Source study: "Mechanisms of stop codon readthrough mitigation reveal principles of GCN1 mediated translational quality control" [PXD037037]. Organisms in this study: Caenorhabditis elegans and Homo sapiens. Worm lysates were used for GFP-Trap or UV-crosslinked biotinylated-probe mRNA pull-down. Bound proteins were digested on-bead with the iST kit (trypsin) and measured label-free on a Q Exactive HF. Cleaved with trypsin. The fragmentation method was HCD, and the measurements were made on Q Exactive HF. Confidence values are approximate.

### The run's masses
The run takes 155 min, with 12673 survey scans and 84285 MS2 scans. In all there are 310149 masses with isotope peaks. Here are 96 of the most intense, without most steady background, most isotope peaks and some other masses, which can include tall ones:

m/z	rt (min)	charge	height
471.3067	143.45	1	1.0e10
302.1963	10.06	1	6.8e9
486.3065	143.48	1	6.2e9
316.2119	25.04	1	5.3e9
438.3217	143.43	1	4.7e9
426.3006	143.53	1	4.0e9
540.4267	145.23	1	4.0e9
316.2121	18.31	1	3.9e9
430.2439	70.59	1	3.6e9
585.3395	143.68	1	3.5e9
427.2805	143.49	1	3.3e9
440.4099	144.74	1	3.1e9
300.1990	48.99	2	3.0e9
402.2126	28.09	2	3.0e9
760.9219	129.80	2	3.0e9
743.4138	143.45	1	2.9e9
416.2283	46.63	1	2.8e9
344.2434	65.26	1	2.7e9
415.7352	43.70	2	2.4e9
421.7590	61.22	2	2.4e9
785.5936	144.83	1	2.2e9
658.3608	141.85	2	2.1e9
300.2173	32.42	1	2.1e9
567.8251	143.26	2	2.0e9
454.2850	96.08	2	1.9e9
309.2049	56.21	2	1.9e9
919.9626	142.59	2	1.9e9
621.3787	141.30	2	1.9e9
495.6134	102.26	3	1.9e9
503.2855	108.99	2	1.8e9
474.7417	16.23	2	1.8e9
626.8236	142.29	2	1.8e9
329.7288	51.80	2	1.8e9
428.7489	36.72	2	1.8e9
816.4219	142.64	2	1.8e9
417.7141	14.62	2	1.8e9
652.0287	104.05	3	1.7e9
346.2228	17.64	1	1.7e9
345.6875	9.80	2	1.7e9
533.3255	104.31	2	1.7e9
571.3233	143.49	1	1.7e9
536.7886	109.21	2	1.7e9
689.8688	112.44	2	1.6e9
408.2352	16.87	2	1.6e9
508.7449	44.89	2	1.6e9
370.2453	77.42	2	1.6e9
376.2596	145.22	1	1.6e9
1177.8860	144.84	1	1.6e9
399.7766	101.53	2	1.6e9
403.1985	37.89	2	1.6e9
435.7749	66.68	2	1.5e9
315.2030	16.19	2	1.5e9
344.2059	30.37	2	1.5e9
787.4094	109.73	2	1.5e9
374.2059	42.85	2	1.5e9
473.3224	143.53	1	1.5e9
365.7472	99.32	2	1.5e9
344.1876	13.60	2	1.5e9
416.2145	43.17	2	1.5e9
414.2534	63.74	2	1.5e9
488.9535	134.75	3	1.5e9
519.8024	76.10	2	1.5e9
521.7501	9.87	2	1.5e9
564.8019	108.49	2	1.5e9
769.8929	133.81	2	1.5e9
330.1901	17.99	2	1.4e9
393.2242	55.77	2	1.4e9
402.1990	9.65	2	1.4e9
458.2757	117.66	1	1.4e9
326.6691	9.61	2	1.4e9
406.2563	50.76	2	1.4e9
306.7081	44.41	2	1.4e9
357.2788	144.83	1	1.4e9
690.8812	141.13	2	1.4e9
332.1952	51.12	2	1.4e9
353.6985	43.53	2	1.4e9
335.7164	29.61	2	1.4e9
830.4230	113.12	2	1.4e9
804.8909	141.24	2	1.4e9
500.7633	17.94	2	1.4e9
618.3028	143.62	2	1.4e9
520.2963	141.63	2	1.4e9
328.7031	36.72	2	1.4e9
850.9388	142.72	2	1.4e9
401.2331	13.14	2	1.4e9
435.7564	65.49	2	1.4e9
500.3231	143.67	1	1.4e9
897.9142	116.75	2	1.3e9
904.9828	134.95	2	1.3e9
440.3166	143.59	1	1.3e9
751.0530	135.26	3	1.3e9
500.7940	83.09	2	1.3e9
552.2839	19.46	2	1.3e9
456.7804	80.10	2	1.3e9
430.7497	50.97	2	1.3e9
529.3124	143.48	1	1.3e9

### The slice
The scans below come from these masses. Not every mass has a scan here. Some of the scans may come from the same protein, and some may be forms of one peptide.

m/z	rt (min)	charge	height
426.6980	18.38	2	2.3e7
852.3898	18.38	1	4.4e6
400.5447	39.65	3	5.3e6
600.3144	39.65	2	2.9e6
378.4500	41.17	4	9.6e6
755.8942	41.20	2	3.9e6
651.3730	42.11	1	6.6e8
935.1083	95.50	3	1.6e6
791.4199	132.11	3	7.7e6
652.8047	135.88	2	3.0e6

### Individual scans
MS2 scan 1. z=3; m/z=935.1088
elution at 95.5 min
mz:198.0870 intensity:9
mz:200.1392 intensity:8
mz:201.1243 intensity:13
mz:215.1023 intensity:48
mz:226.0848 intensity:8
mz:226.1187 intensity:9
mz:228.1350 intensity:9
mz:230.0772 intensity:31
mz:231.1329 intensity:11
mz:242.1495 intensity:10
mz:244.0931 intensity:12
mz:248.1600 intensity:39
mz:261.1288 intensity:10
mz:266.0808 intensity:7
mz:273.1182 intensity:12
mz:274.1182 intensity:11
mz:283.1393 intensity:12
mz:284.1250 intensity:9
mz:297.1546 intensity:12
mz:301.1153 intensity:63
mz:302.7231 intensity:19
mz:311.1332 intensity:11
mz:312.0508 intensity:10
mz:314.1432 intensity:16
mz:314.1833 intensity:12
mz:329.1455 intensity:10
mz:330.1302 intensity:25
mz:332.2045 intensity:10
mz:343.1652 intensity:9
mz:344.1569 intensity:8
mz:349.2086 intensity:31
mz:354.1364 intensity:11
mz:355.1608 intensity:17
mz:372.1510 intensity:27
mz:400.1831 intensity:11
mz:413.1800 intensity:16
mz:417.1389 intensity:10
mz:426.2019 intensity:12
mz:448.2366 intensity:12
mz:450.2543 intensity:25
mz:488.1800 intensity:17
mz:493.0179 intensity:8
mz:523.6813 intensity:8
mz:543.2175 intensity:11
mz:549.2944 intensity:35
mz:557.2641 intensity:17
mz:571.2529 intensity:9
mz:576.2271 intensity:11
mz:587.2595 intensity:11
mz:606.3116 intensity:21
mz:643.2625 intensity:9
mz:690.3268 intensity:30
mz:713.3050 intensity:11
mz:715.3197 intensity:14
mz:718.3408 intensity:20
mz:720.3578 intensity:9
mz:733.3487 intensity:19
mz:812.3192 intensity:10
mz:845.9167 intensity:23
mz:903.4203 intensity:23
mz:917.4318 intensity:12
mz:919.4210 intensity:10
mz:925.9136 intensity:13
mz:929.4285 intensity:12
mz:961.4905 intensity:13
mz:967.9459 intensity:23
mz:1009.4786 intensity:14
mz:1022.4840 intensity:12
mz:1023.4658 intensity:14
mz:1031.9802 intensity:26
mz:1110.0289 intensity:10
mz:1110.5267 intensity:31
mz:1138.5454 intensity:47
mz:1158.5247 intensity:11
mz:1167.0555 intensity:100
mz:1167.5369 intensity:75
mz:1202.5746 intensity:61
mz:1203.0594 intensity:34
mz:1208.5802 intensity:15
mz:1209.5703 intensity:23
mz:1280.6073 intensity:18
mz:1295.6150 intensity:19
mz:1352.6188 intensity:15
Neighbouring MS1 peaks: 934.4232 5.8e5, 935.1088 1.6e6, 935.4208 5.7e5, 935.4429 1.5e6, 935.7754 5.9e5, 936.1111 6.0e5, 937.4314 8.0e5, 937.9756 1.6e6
Peptide: VN[Deamidated]GGAAGGGVQEDEEDRVTPWEVTTTK (98%)
Source protein: Tryptophan--tRNA ligase, cytoplasmic (wars-1, G5EDY2)
Identified fragments: 1167.0555 y(21)++; 301.1153 int. N[Deamidated]GGA; 1202.5746 y(22)++; 215.1023 b(2)+; 1138.5454 y(20)++; 248.1600 y(2)+; 230.0772 int. N[Deamidated]GG; 349.2086 y(3)+; 1031.9802 y(17)++; 450.2543 y(4)+; 967.9459 y(16)++; 903.4203 y(15)++; 845.9167 y(14)++; 413.1800 int. PWE; 1352.6188 y(26)++; 1023.4658 y(17)-NH3++; 961.4905 y(8)+; 929.4285 p-NH3+++; 311.1332 b(4)-H2O+; 231.1329 y(2)-NH3+; 400.1831 b(5)+; 1158.5247 y(21)-NH3++; 1110.0289 y(19)++; 329.1455 b(4)+

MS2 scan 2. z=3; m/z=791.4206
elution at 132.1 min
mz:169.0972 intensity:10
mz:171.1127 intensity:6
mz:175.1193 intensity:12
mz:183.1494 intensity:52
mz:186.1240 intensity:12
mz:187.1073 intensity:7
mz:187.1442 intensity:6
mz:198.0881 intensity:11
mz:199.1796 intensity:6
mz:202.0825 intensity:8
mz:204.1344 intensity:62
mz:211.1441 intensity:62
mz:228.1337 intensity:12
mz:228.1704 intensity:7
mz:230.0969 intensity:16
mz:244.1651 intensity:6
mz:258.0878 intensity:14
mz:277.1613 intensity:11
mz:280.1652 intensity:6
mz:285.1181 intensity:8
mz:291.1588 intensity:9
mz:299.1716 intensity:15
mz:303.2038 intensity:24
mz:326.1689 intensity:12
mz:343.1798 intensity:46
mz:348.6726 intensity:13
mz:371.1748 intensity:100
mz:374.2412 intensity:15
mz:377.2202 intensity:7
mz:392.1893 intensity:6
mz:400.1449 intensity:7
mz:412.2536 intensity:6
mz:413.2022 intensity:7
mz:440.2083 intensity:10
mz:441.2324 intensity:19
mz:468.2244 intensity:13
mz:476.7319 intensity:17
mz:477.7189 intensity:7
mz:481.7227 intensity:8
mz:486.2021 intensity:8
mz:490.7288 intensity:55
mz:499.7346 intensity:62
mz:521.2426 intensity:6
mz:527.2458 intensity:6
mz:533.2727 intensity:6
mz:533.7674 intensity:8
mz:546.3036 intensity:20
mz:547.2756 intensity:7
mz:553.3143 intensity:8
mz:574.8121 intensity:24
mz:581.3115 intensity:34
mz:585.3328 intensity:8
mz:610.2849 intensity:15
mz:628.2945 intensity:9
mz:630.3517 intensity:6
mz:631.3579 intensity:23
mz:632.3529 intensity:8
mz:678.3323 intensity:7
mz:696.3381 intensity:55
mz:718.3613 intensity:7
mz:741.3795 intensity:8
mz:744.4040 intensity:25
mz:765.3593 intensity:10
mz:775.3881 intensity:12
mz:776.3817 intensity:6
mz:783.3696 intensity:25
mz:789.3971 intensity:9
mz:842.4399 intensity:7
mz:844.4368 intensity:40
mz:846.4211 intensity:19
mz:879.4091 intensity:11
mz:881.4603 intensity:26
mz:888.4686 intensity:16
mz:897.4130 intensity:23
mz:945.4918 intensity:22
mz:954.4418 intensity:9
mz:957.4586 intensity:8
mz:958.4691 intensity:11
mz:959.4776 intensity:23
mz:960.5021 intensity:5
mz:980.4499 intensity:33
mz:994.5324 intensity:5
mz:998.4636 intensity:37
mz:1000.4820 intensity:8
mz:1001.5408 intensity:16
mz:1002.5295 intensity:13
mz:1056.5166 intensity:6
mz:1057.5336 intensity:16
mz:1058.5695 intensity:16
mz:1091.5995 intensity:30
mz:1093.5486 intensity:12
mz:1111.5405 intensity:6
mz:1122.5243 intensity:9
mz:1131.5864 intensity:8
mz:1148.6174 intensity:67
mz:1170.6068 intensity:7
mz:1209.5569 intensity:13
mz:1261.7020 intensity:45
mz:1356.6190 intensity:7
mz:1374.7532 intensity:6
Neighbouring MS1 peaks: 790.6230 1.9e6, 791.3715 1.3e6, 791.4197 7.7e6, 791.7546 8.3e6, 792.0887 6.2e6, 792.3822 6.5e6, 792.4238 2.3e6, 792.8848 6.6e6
Peptide: EHLAMMERILGPIPQHMIQK (80%)
Source protein: Dual specificity protein kinase CLK4 (CLK4, Q9HAZ1, Homo sapiens), if the peptide is right
Identified fragments: 1148.6174 y(10)+; 499.7346 b(8)++; 490.7288 b(8)-H2O++; 1261.7020 y(11)+; 998.4636 b(8)+; 980.4499 b(8)-H2O+; 1091.5995 y(9)+; 881.4603 y(7)+; 574.8121 y(10)++; 631.3579 y(11)++; 546.3036 y(9)++; 441.2324 y(7)++; 1131.5864 y(10)-NH3+; 547.2756 b(9)-H2O++; 1111.5405 b(9)+; 994.5324 y(8)+
Further peaks fit a co-eluting peptide: GAVFSYDPIGC[Carbamidomethyl]IER [z=2] - 175.1193 y(1)+; 228.1337 b(3)+; 844.4368 y(7)+; 1122.5243 y(9)+; 1209.5569 y(10)+; 1356.6190 y(11)+

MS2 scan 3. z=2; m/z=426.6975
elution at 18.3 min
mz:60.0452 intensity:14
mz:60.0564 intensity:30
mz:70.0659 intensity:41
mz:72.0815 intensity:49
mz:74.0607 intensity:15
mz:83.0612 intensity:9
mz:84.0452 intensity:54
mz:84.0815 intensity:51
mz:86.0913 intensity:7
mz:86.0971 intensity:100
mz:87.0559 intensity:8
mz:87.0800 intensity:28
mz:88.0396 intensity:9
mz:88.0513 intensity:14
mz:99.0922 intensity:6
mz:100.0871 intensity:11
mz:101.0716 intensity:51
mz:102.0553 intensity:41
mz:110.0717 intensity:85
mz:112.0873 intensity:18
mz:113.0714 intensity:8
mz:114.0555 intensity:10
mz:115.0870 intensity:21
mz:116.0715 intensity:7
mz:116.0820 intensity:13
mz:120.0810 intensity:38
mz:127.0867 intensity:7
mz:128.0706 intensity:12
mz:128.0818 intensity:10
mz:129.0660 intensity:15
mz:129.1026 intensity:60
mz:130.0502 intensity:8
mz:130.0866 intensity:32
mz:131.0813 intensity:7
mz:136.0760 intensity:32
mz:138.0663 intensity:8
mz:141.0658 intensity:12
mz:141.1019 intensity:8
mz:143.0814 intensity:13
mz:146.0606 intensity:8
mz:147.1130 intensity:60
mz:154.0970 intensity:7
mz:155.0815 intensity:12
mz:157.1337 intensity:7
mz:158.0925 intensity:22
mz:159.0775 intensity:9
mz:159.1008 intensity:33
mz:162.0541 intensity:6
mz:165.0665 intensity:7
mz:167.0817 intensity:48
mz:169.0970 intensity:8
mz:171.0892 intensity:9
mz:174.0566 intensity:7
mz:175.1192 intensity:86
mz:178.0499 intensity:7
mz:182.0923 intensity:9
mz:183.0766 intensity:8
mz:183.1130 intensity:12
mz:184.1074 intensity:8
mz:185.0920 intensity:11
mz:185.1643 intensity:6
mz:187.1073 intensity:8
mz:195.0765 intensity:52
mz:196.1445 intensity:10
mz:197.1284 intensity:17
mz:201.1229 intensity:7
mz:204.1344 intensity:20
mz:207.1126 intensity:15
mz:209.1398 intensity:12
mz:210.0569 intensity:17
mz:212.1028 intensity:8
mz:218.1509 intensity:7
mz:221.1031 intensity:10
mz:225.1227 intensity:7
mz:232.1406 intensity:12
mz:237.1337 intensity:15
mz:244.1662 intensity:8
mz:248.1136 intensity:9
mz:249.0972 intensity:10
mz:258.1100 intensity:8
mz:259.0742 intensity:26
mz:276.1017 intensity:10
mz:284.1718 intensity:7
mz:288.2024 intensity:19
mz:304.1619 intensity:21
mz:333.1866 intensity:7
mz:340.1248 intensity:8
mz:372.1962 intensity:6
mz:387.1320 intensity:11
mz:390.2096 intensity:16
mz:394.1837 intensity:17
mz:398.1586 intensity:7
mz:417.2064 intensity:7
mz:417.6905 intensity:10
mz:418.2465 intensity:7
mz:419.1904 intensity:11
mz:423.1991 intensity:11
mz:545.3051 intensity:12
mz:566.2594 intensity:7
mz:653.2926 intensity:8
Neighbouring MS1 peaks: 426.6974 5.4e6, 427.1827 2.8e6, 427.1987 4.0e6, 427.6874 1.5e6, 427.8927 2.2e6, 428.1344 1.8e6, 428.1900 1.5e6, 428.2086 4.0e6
Peptide: QASFDER (90%)
Source protein: MRH domain-containing protein (CELE_F48E8.4, Q09396)
Identified fragments: 175.1192 y(1)+; 84.0452 E-H2O immonium; 101.0716 a(1)+; 102.0553 E immonium; 120.0810 F immonium; 158.0925 y(1)-NH3+; 304.1619 y(2)+; 112.0873 R-NH3 immonium; 60.0452 S immonium; 419.1904 y(3)+; 417.6905 p-H2O++; 88.0396 D immonium; 182.0923 b(2)-H2O+; 183.0766 b(2)-NH3+; 653.2926 y(5)+; 566.2594 y(4)+

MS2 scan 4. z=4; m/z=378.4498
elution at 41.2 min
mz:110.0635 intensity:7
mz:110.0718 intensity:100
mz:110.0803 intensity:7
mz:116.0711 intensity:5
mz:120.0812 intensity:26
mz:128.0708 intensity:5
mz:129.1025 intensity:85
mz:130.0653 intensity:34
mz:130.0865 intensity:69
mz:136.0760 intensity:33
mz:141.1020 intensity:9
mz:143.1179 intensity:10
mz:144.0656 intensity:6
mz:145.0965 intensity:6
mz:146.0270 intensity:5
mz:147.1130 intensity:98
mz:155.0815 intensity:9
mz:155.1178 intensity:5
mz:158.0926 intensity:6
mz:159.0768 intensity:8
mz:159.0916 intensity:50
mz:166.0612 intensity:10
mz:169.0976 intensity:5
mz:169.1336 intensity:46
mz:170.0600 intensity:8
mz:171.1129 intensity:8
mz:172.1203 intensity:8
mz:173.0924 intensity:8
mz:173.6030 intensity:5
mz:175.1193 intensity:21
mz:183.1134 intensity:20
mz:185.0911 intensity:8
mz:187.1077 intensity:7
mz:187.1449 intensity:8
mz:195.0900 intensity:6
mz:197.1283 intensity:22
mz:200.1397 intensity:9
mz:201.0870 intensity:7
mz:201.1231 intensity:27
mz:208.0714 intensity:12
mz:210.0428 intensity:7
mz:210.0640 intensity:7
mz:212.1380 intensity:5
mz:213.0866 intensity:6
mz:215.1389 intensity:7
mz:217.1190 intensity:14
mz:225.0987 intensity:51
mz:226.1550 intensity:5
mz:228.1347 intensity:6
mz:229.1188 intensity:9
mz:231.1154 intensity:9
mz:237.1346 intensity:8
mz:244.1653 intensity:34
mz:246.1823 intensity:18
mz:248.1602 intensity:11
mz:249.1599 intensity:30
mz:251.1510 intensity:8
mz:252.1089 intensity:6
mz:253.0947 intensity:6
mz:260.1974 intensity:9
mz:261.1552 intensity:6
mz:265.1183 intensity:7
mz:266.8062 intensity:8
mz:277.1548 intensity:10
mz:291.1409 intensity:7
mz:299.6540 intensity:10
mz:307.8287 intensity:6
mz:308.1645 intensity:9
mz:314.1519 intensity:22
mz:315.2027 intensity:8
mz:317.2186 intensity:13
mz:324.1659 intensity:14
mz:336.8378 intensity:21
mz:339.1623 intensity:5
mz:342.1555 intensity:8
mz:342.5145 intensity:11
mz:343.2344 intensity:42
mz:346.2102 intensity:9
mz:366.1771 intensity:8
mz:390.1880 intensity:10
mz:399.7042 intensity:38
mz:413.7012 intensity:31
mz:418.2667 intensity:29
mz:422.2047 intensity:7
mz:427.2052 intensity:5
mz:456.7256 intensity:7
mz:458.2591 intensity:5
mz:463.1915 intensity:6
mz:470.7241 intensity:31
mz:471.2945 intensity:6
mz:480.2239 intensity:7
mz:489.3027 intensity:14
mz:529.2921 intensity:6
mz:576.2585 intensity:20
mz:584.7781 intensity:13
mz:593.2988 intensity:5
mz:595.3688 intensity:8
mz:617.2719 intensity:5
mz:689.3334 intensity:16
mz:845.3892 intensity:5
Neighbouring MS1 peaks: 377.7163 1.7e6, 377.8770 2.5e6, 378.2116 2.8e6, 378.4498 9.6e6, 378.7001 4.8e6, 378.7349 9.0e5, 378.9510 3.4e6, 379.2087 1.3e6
Peptide: SHVHDLHNLDPVK (99%)
Source protein: Endoplasmic reticulum-Golgi intermediate compartment protein 3 (ergi-3, Q93878)
Identified fragments: 110.0718 H immonium; 147.1130 y(1)+; 129.1025 y(1)-H2O+; 130.0865 y(1)-NH3+; 225.0987 b(2)+; 343.2344 y(3)+; 470.7241 b(8)++; 413.7012 b(7)++; 314.1519 b(8)+++; 576.2585 b(5)+; 246.1823 y(2)+; 689.3334 b(6)+; 324.1659 b(3)+; 584.7781 b(10)++; 390.1880 b(10)+++; 231.1154 b(4)++; 366.1771 int. HDL; 172.1203 y(3)++; 480.2239 int. DLHN; 458.2591 y(4)+

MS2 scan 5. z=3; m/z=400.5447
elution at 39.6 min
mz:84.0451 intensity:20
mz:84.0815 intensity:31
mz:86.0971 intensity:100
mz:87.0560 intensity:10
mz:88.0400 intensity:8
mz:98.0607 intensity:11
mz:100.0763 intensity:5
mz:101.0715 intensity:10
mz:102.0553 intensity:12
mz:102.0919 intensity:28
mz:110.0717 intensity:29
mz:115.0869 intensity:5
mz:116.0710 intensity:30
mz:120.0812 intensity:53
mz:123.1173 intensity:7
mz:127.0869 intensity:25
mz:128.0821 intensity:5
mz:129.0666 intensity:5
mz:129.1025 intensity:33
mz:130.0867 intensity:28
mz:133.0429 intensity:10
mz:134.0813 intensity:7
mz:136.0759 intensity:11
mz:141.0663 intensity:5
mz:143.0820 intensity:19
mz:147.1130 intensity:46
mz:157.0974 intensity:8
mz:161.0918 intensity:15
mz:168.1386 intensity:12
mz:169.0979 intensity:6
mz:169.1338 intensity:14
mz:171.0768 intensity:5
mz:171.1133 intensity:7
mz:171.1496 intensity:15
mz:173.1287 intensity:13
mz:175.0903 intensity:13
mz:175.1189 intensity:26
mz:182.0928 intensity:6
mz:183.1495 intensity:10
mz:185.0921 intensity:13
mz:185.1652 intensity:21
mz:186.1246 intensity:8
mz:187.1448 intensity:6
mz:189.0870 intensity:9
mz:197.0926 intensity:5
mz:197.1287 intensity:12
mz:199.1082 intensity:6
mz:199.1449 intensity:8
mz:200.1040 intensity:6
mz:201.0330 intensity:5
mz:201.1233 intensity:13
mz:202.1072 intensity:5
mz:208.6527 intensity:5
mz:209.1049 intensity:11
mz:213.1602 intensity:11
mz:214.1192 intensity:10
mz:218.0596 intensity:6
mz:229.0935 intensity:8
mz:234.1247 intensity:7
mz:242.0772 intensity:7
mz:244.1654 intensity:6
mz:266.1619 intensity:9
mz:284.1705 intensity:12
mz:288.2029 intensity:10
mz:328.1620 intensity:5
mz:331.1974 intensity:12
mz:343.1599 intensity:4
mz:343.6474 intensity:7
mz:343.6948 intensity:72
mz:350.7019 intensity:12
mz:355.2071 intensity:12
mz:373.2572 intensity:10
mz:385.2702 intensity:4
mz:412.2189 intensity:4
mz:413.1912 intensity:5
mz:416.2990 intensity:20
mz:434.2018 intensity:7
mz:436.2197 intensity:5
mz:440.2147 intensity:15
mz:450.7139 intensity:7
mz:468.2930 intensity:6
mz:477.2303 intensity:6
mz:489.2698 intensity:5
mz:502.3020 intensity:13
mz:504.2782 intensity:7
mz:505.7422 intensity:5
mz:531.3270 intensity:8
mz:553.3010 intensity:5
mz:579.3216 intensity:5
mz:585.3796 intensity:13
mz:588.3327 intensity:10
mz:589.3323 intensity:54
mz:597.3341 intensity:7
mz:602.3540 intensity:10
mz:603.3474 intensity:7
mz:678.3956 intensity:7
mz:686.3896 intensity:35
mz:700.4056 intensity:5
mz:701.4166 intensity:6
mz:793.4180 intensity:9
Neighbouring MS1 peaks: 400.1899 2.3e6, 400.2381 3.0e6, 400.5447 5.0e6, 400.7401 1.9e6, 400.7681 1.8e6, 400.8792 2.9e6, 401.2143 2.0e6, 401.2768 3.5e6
Peptide: VNNFQEIAHK (99%)
Source protein: Palmitoyl-CoA hydrolase (C17C3.1, Q9BIA9)
Identified fragments: 86.0971 L/I immonium; 120.0812 F immonium; 147.1130 y(1)+; 129.1025 y(1)-H2O+; 84.0815 K-NH3 immonium; 110.0717 H immonium; 130.0867 y(1)-NH3+; 84.0451 E-H2O immonium; 284.1705 y(2)+; 355.2071 y(3)+; 102.0553 E immonium; 87.0560 N immonium; 214.1192 b(2)+; 101.0715 Q immonium; 266.1619 y(2)-H2O+; 186.1246 a(2)+; 597.3341 y(5)+; 468.2930 y(4)+; 197.0926 b(2)-NH3+; 579.3216 y(5)-H2O+; 328.1620 b(3)+

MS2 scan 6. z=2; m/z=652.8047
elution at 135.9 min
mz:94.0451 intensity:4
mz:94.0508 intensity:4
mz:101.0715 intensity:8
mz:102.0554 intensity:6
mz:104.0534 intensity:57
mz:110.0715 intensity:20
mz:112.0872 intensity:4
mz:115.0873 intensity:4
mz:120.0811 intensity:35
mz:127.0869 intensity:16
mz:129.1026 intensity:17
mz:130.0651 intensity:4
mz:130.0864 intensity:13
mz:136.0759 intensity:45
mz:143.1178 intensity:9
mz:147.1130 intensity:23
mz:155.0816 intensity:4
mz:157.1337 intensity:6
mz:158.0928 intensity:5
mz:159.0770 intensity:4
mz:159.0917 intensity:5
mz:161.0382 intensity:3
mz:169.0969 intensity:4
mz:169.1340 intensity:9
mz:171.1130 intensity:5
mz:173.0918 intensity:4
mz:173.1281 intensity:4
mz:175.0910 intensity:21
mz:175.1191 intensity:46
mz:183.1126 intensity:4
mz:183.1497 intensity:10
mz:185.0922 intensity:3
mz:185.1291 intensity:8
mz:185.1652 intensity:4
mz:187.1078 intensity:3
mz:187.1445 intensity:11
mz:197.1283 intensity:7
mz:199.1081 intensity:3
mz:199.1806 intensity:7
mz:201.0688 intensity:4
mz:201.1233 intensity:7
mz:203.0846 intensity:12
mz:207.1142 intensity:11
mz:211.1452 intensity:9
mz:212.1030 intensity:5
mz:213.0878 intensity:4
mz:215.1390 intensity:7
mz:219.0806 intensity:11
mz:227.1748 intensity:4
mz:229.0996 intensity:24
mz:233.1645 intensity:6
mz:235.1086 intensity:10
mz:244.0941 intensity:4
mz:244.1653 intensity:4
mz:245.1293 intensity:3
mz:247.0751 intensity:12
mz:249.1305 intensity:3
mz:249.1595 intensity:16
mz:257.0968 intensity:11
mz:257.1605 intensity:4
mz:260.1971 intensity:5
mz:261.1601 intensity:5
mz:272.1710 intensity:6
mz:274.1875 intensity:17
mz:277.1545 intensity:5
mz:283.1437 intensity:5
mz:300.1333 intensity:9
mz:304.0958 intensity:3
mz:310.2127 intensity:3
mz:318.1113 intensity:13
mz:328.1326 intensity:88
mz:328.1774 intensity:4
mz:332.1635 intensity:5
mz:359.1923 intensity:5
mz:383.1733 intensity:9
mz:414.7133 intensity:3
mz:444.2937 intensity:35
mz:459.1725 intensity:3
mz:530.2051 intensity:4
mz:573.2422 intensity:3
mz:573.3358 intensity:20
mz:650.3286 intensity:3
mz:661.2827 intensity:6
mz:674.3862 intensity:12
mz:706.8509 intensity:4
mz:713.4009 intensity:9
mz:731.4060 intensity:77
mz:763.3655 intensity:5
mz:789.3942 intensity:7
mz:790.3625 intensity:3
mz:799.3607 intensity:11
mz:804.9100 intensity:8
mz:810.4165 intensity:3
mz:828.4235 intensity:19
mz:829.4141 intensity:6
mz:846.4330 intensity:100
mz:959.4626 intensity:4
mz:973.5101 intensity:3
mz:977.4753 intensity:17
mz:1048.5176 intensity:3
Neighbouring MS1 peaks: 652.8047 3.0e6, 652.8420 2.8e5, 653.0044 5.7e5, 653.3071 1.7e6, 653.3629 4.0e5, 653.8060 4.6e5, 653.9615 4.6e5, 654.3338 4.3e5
Peptide: no confident match

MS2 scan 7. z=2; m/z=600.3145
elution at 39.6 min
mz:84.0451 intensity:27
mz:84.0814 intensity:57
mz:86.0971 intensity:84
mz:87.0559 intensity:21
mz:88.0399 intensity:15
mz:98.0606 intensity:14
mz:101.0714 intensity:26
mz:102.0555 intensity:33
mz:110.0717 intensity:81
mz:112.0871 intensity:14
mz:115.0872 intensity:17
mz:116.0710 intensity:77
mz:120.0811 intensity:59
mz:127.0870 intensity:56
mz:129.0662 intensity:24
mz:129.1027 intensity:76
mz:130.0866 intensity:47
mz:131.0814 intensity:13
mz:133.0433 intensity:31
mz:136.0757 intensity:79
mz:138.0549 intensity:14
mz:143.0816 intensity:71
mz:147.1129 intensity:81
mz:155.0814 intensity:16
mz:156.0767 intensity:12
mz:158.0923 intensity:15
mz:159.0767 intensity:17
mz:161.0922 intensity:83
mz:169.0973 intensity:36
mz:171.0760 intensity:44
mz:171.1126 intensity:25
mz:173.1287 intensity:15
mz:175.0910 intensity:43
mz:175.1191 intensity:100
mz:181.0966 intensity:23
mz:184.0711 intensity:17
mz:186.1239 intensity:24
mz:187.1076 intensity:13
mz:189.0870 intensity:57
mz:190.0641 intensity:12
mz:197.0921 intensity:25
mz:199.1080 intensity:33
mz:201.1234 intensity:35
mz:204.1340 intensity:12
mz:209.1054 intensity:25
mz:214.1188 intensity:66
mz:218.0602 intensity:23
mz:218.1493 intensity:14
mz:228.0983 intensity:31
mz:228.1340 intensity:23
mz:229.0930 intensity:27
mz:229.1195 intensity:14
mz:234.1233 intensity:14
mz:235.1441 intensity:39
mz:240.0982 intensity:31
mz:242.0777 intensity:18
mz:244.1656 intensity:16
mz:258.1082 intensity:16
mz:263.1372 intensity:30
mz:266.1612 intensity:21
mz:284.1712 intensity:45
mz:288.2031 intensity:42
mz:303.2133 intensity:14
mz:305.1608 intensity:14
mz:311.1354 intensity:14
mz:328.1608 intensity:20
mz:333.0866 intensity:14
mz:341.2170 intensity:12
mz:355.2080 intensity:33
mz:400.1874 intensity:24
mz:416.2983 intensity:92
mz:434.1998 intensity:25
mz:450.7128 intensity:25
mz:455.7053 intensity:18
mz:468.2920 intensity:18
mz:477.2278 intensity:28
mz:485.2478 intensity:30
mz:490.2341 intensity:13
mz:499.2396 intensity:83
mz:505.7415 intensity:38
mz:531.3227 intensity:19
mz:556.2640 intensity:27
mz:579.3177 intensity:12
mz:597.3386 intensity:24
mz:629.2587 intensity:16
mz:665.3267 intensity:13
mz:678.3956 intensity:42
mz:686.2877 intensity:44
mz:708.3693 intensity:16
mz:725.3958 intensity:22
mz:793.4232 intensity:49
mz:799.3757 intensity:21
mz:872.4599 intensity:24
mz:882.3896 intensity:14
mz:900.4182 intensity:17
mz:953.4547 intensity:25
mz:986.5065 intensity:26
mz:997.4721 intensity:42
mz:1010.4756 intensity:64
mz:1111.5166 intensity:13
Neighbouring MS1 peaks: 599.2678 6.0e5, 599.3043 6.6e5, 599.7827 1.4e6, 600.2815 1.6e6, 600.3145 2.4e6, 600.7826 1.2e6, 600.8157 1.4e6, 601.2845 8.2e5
Same neutral mass as scan 5, in a different charge state and at about the same time. Recurring here: scan 5's b(2)+, b(3)+, y(1)+, y(2)+, y(3)+, y(4)+ and y(5)+.
Peptide: VNNFQEIAHK (99%)
Source protein: Palmitoyl-CoA hydrolase (C17C3.1, Q9BIA9)
Identified fragments: 86.0971 L/I immonium; 147.1129 y(1)+; 110.0717 H immonium; 129.1027 y(1)-H2O+; 214.1188 b(2)+; 120.0811 F immonium; 84.0814 K-NH3 immonium; 130.0866 y(1)-NH3+; 284.1712 y(2)+; 355.2080 y(3)+; 102.0555 E immonium; 485.2478 y(8)-NH3++; 84.0451 E-H2O immonium; 101.0714 Q immonium; 986.5065 y(8)+; 197.0921 b(2)-NH3+; 872.4599 y(7)+; 597.3386 y(5)+; 186.1239 a(2)+; 725.3958 y(6)+; 87.0559 N immonium; 266.1612 y(2)-H2O+; 328.1608 b(3)+; 468.2920 y(4)+; 708.3693 y(6)-NH3+; 311.1354 b(3)-NH3+; 579.3177 y(5)-H2O+

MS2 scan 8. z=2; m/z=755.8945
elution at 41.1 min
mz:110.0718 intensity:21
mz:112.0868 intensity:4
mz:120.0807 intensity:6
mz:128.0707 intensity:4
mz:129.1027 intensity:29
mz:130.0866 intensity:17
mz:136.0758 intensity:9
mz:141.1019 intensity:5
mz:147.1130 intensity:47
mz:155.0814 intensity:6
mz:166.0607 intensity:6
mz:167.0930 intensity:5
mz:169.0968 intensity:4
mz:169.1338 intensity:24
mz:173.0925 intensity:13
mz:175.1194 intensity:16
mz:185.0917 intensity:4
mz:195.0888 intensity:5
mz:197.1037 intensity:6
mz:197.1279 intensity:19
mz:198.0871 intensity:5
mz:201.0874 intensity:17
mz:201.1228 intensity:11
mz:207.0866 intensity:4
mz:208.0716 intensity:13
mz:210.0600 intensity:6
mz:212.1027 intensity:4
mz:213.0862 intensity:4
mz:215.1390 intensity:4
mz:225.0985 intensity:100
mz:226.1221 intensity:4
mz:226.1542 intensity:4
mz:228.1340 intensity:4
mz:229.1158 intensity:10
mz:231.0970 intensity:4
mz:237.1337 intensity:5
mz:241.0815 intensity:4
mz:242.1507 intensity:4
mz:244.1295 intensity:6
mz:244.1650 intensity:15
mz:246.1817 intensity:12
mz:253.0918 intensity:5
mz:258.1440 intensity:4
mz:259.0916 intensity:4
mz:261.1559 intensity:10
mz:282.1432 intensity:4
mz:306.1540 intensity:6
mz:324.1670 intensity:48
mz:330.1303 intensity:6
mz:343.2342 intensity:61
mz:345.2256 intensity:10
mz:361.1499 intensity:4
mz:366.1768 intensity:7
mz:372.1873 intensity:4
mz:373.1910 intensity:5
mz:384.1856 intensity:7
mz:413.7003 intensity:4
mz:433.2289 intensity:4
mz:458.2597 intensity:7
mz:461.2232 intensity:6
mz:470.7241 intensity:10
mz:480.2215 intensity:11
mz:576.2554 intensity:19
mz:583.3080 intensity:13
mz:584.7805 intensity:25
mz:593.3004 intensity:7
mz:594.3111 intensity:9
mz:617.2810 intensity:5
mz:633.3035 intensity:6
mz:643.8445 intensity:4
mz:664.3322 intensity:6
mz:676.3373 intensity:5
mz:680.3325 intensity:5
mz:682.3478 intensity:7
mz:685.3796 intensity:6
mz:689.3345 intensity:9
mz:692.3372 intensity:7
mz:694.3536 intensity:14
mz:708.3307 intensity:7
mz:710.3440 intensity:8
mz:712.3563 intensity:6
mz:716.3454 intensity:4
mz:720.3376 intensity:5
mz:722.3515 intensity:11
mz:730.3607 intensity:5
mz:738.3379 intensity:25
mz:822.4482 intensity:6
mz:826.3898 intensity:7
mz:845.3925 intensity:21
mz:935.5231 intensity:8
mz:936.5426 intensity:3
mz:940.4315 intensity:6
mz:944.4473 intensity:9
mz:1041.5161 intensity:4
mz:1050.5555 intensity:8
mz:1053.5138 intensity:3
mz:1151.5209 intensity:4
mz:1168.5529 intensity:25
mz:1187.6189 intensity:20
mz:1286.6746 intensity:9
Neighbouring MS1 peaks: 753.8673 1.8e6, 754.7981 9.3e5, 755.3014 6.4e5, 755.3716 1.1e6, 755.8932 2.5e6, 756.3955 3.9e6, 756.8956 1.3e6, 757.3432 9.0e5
Same neutral mass as scan 4, at another charge and at about the same time. Shared peaks include that scan's b(6)+, b(7)++, b(8)++, b(10)++, y(1)+, y(2)+, y(3)+ and y(4)+.
Peptide: SHVHDLHNLDPVK (99%)
Source protein: Endoplasmic reticulum-Golgi intermediate compartment protein 3 (ergi-3, Q93878)
Identified fragments: 225.0985 b(2)+; 343.2342 y(3)+; 324.1670 b(3)+; 147.1130 y(1)+; 129.1027 y(1)-H2O+; 1168.5529 b(10)+; 584.7805 b(10)++; 169.1338 int. PV-CO; 110.0718 H immonium; 1187.6189 y(10)+; 197.1279 int. PV; 576.2554 b(5)+; 130.0866 y(1)-NH3+; 246.1817 y(2)+; 201.1228 int. DL-CO; 480.2215 int. DLHN; 470.7241 b(8)++; 229.1158 int. DL; 689.3345 b(6)+; 594.3111 y(10)++; 1286.6746 y(11)+; 1050.5555 y(9)+; 935.5231 y(8)+; 458.2597 y(4)+; 366.1768 int. HDL; 826.3898 b(7)+; 633.3035 b(11)++; 197.1037 a(2)+; 461.2232 b(4)+; 940.4315 b(8)+; 685.3796 y(6)+; 822.4482 y(7)+; 306.1540 b(3)-H2O+; 237.1337 int. HV; 253.0918 int. HD; 228.1340 int. NL; 185.0917 int. DP-CO; 413.7003 b(7)++; 213.0862 int. DP; 207.0866 b(2)-H2O+; 1151.5209 b(10)-NH3+; 433.2289 a(4)+; 643.8445 y(11)++; 1053.5138 b(9)+

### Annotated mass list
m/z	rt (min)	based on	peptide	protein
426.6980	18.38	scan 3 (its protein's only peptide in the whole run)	QASFDER	MRH domain-containing protein (Q09396) (rests on one peptide)
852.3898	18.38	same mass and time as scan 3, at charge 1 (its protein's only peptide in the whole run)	QASFDER	MRH domain-containing protein (Q09396) (rests on one peptide)
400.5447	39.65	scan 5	VNNFQEIAHK	C17C3.1
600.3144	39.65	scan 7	VNNFQEIAHK	C17C3.1
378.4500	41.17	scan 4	SHVHDLHNLDPVK	ergi-3
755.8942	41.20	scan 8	SHVHDLHNLDPVK	ergi-3
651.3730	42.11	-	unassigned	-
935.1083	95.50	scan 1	VN[Deamidated]GGAAGGGVQEDEEDRVTPWEVTTTK	wars-1
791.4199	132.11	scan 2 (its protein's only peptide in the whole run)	EHLAMMERILGPIPQHMIQK (uncertain)	CLK4, if the peptide is right (rests on one peptide)
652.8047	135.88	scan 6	unassigned	-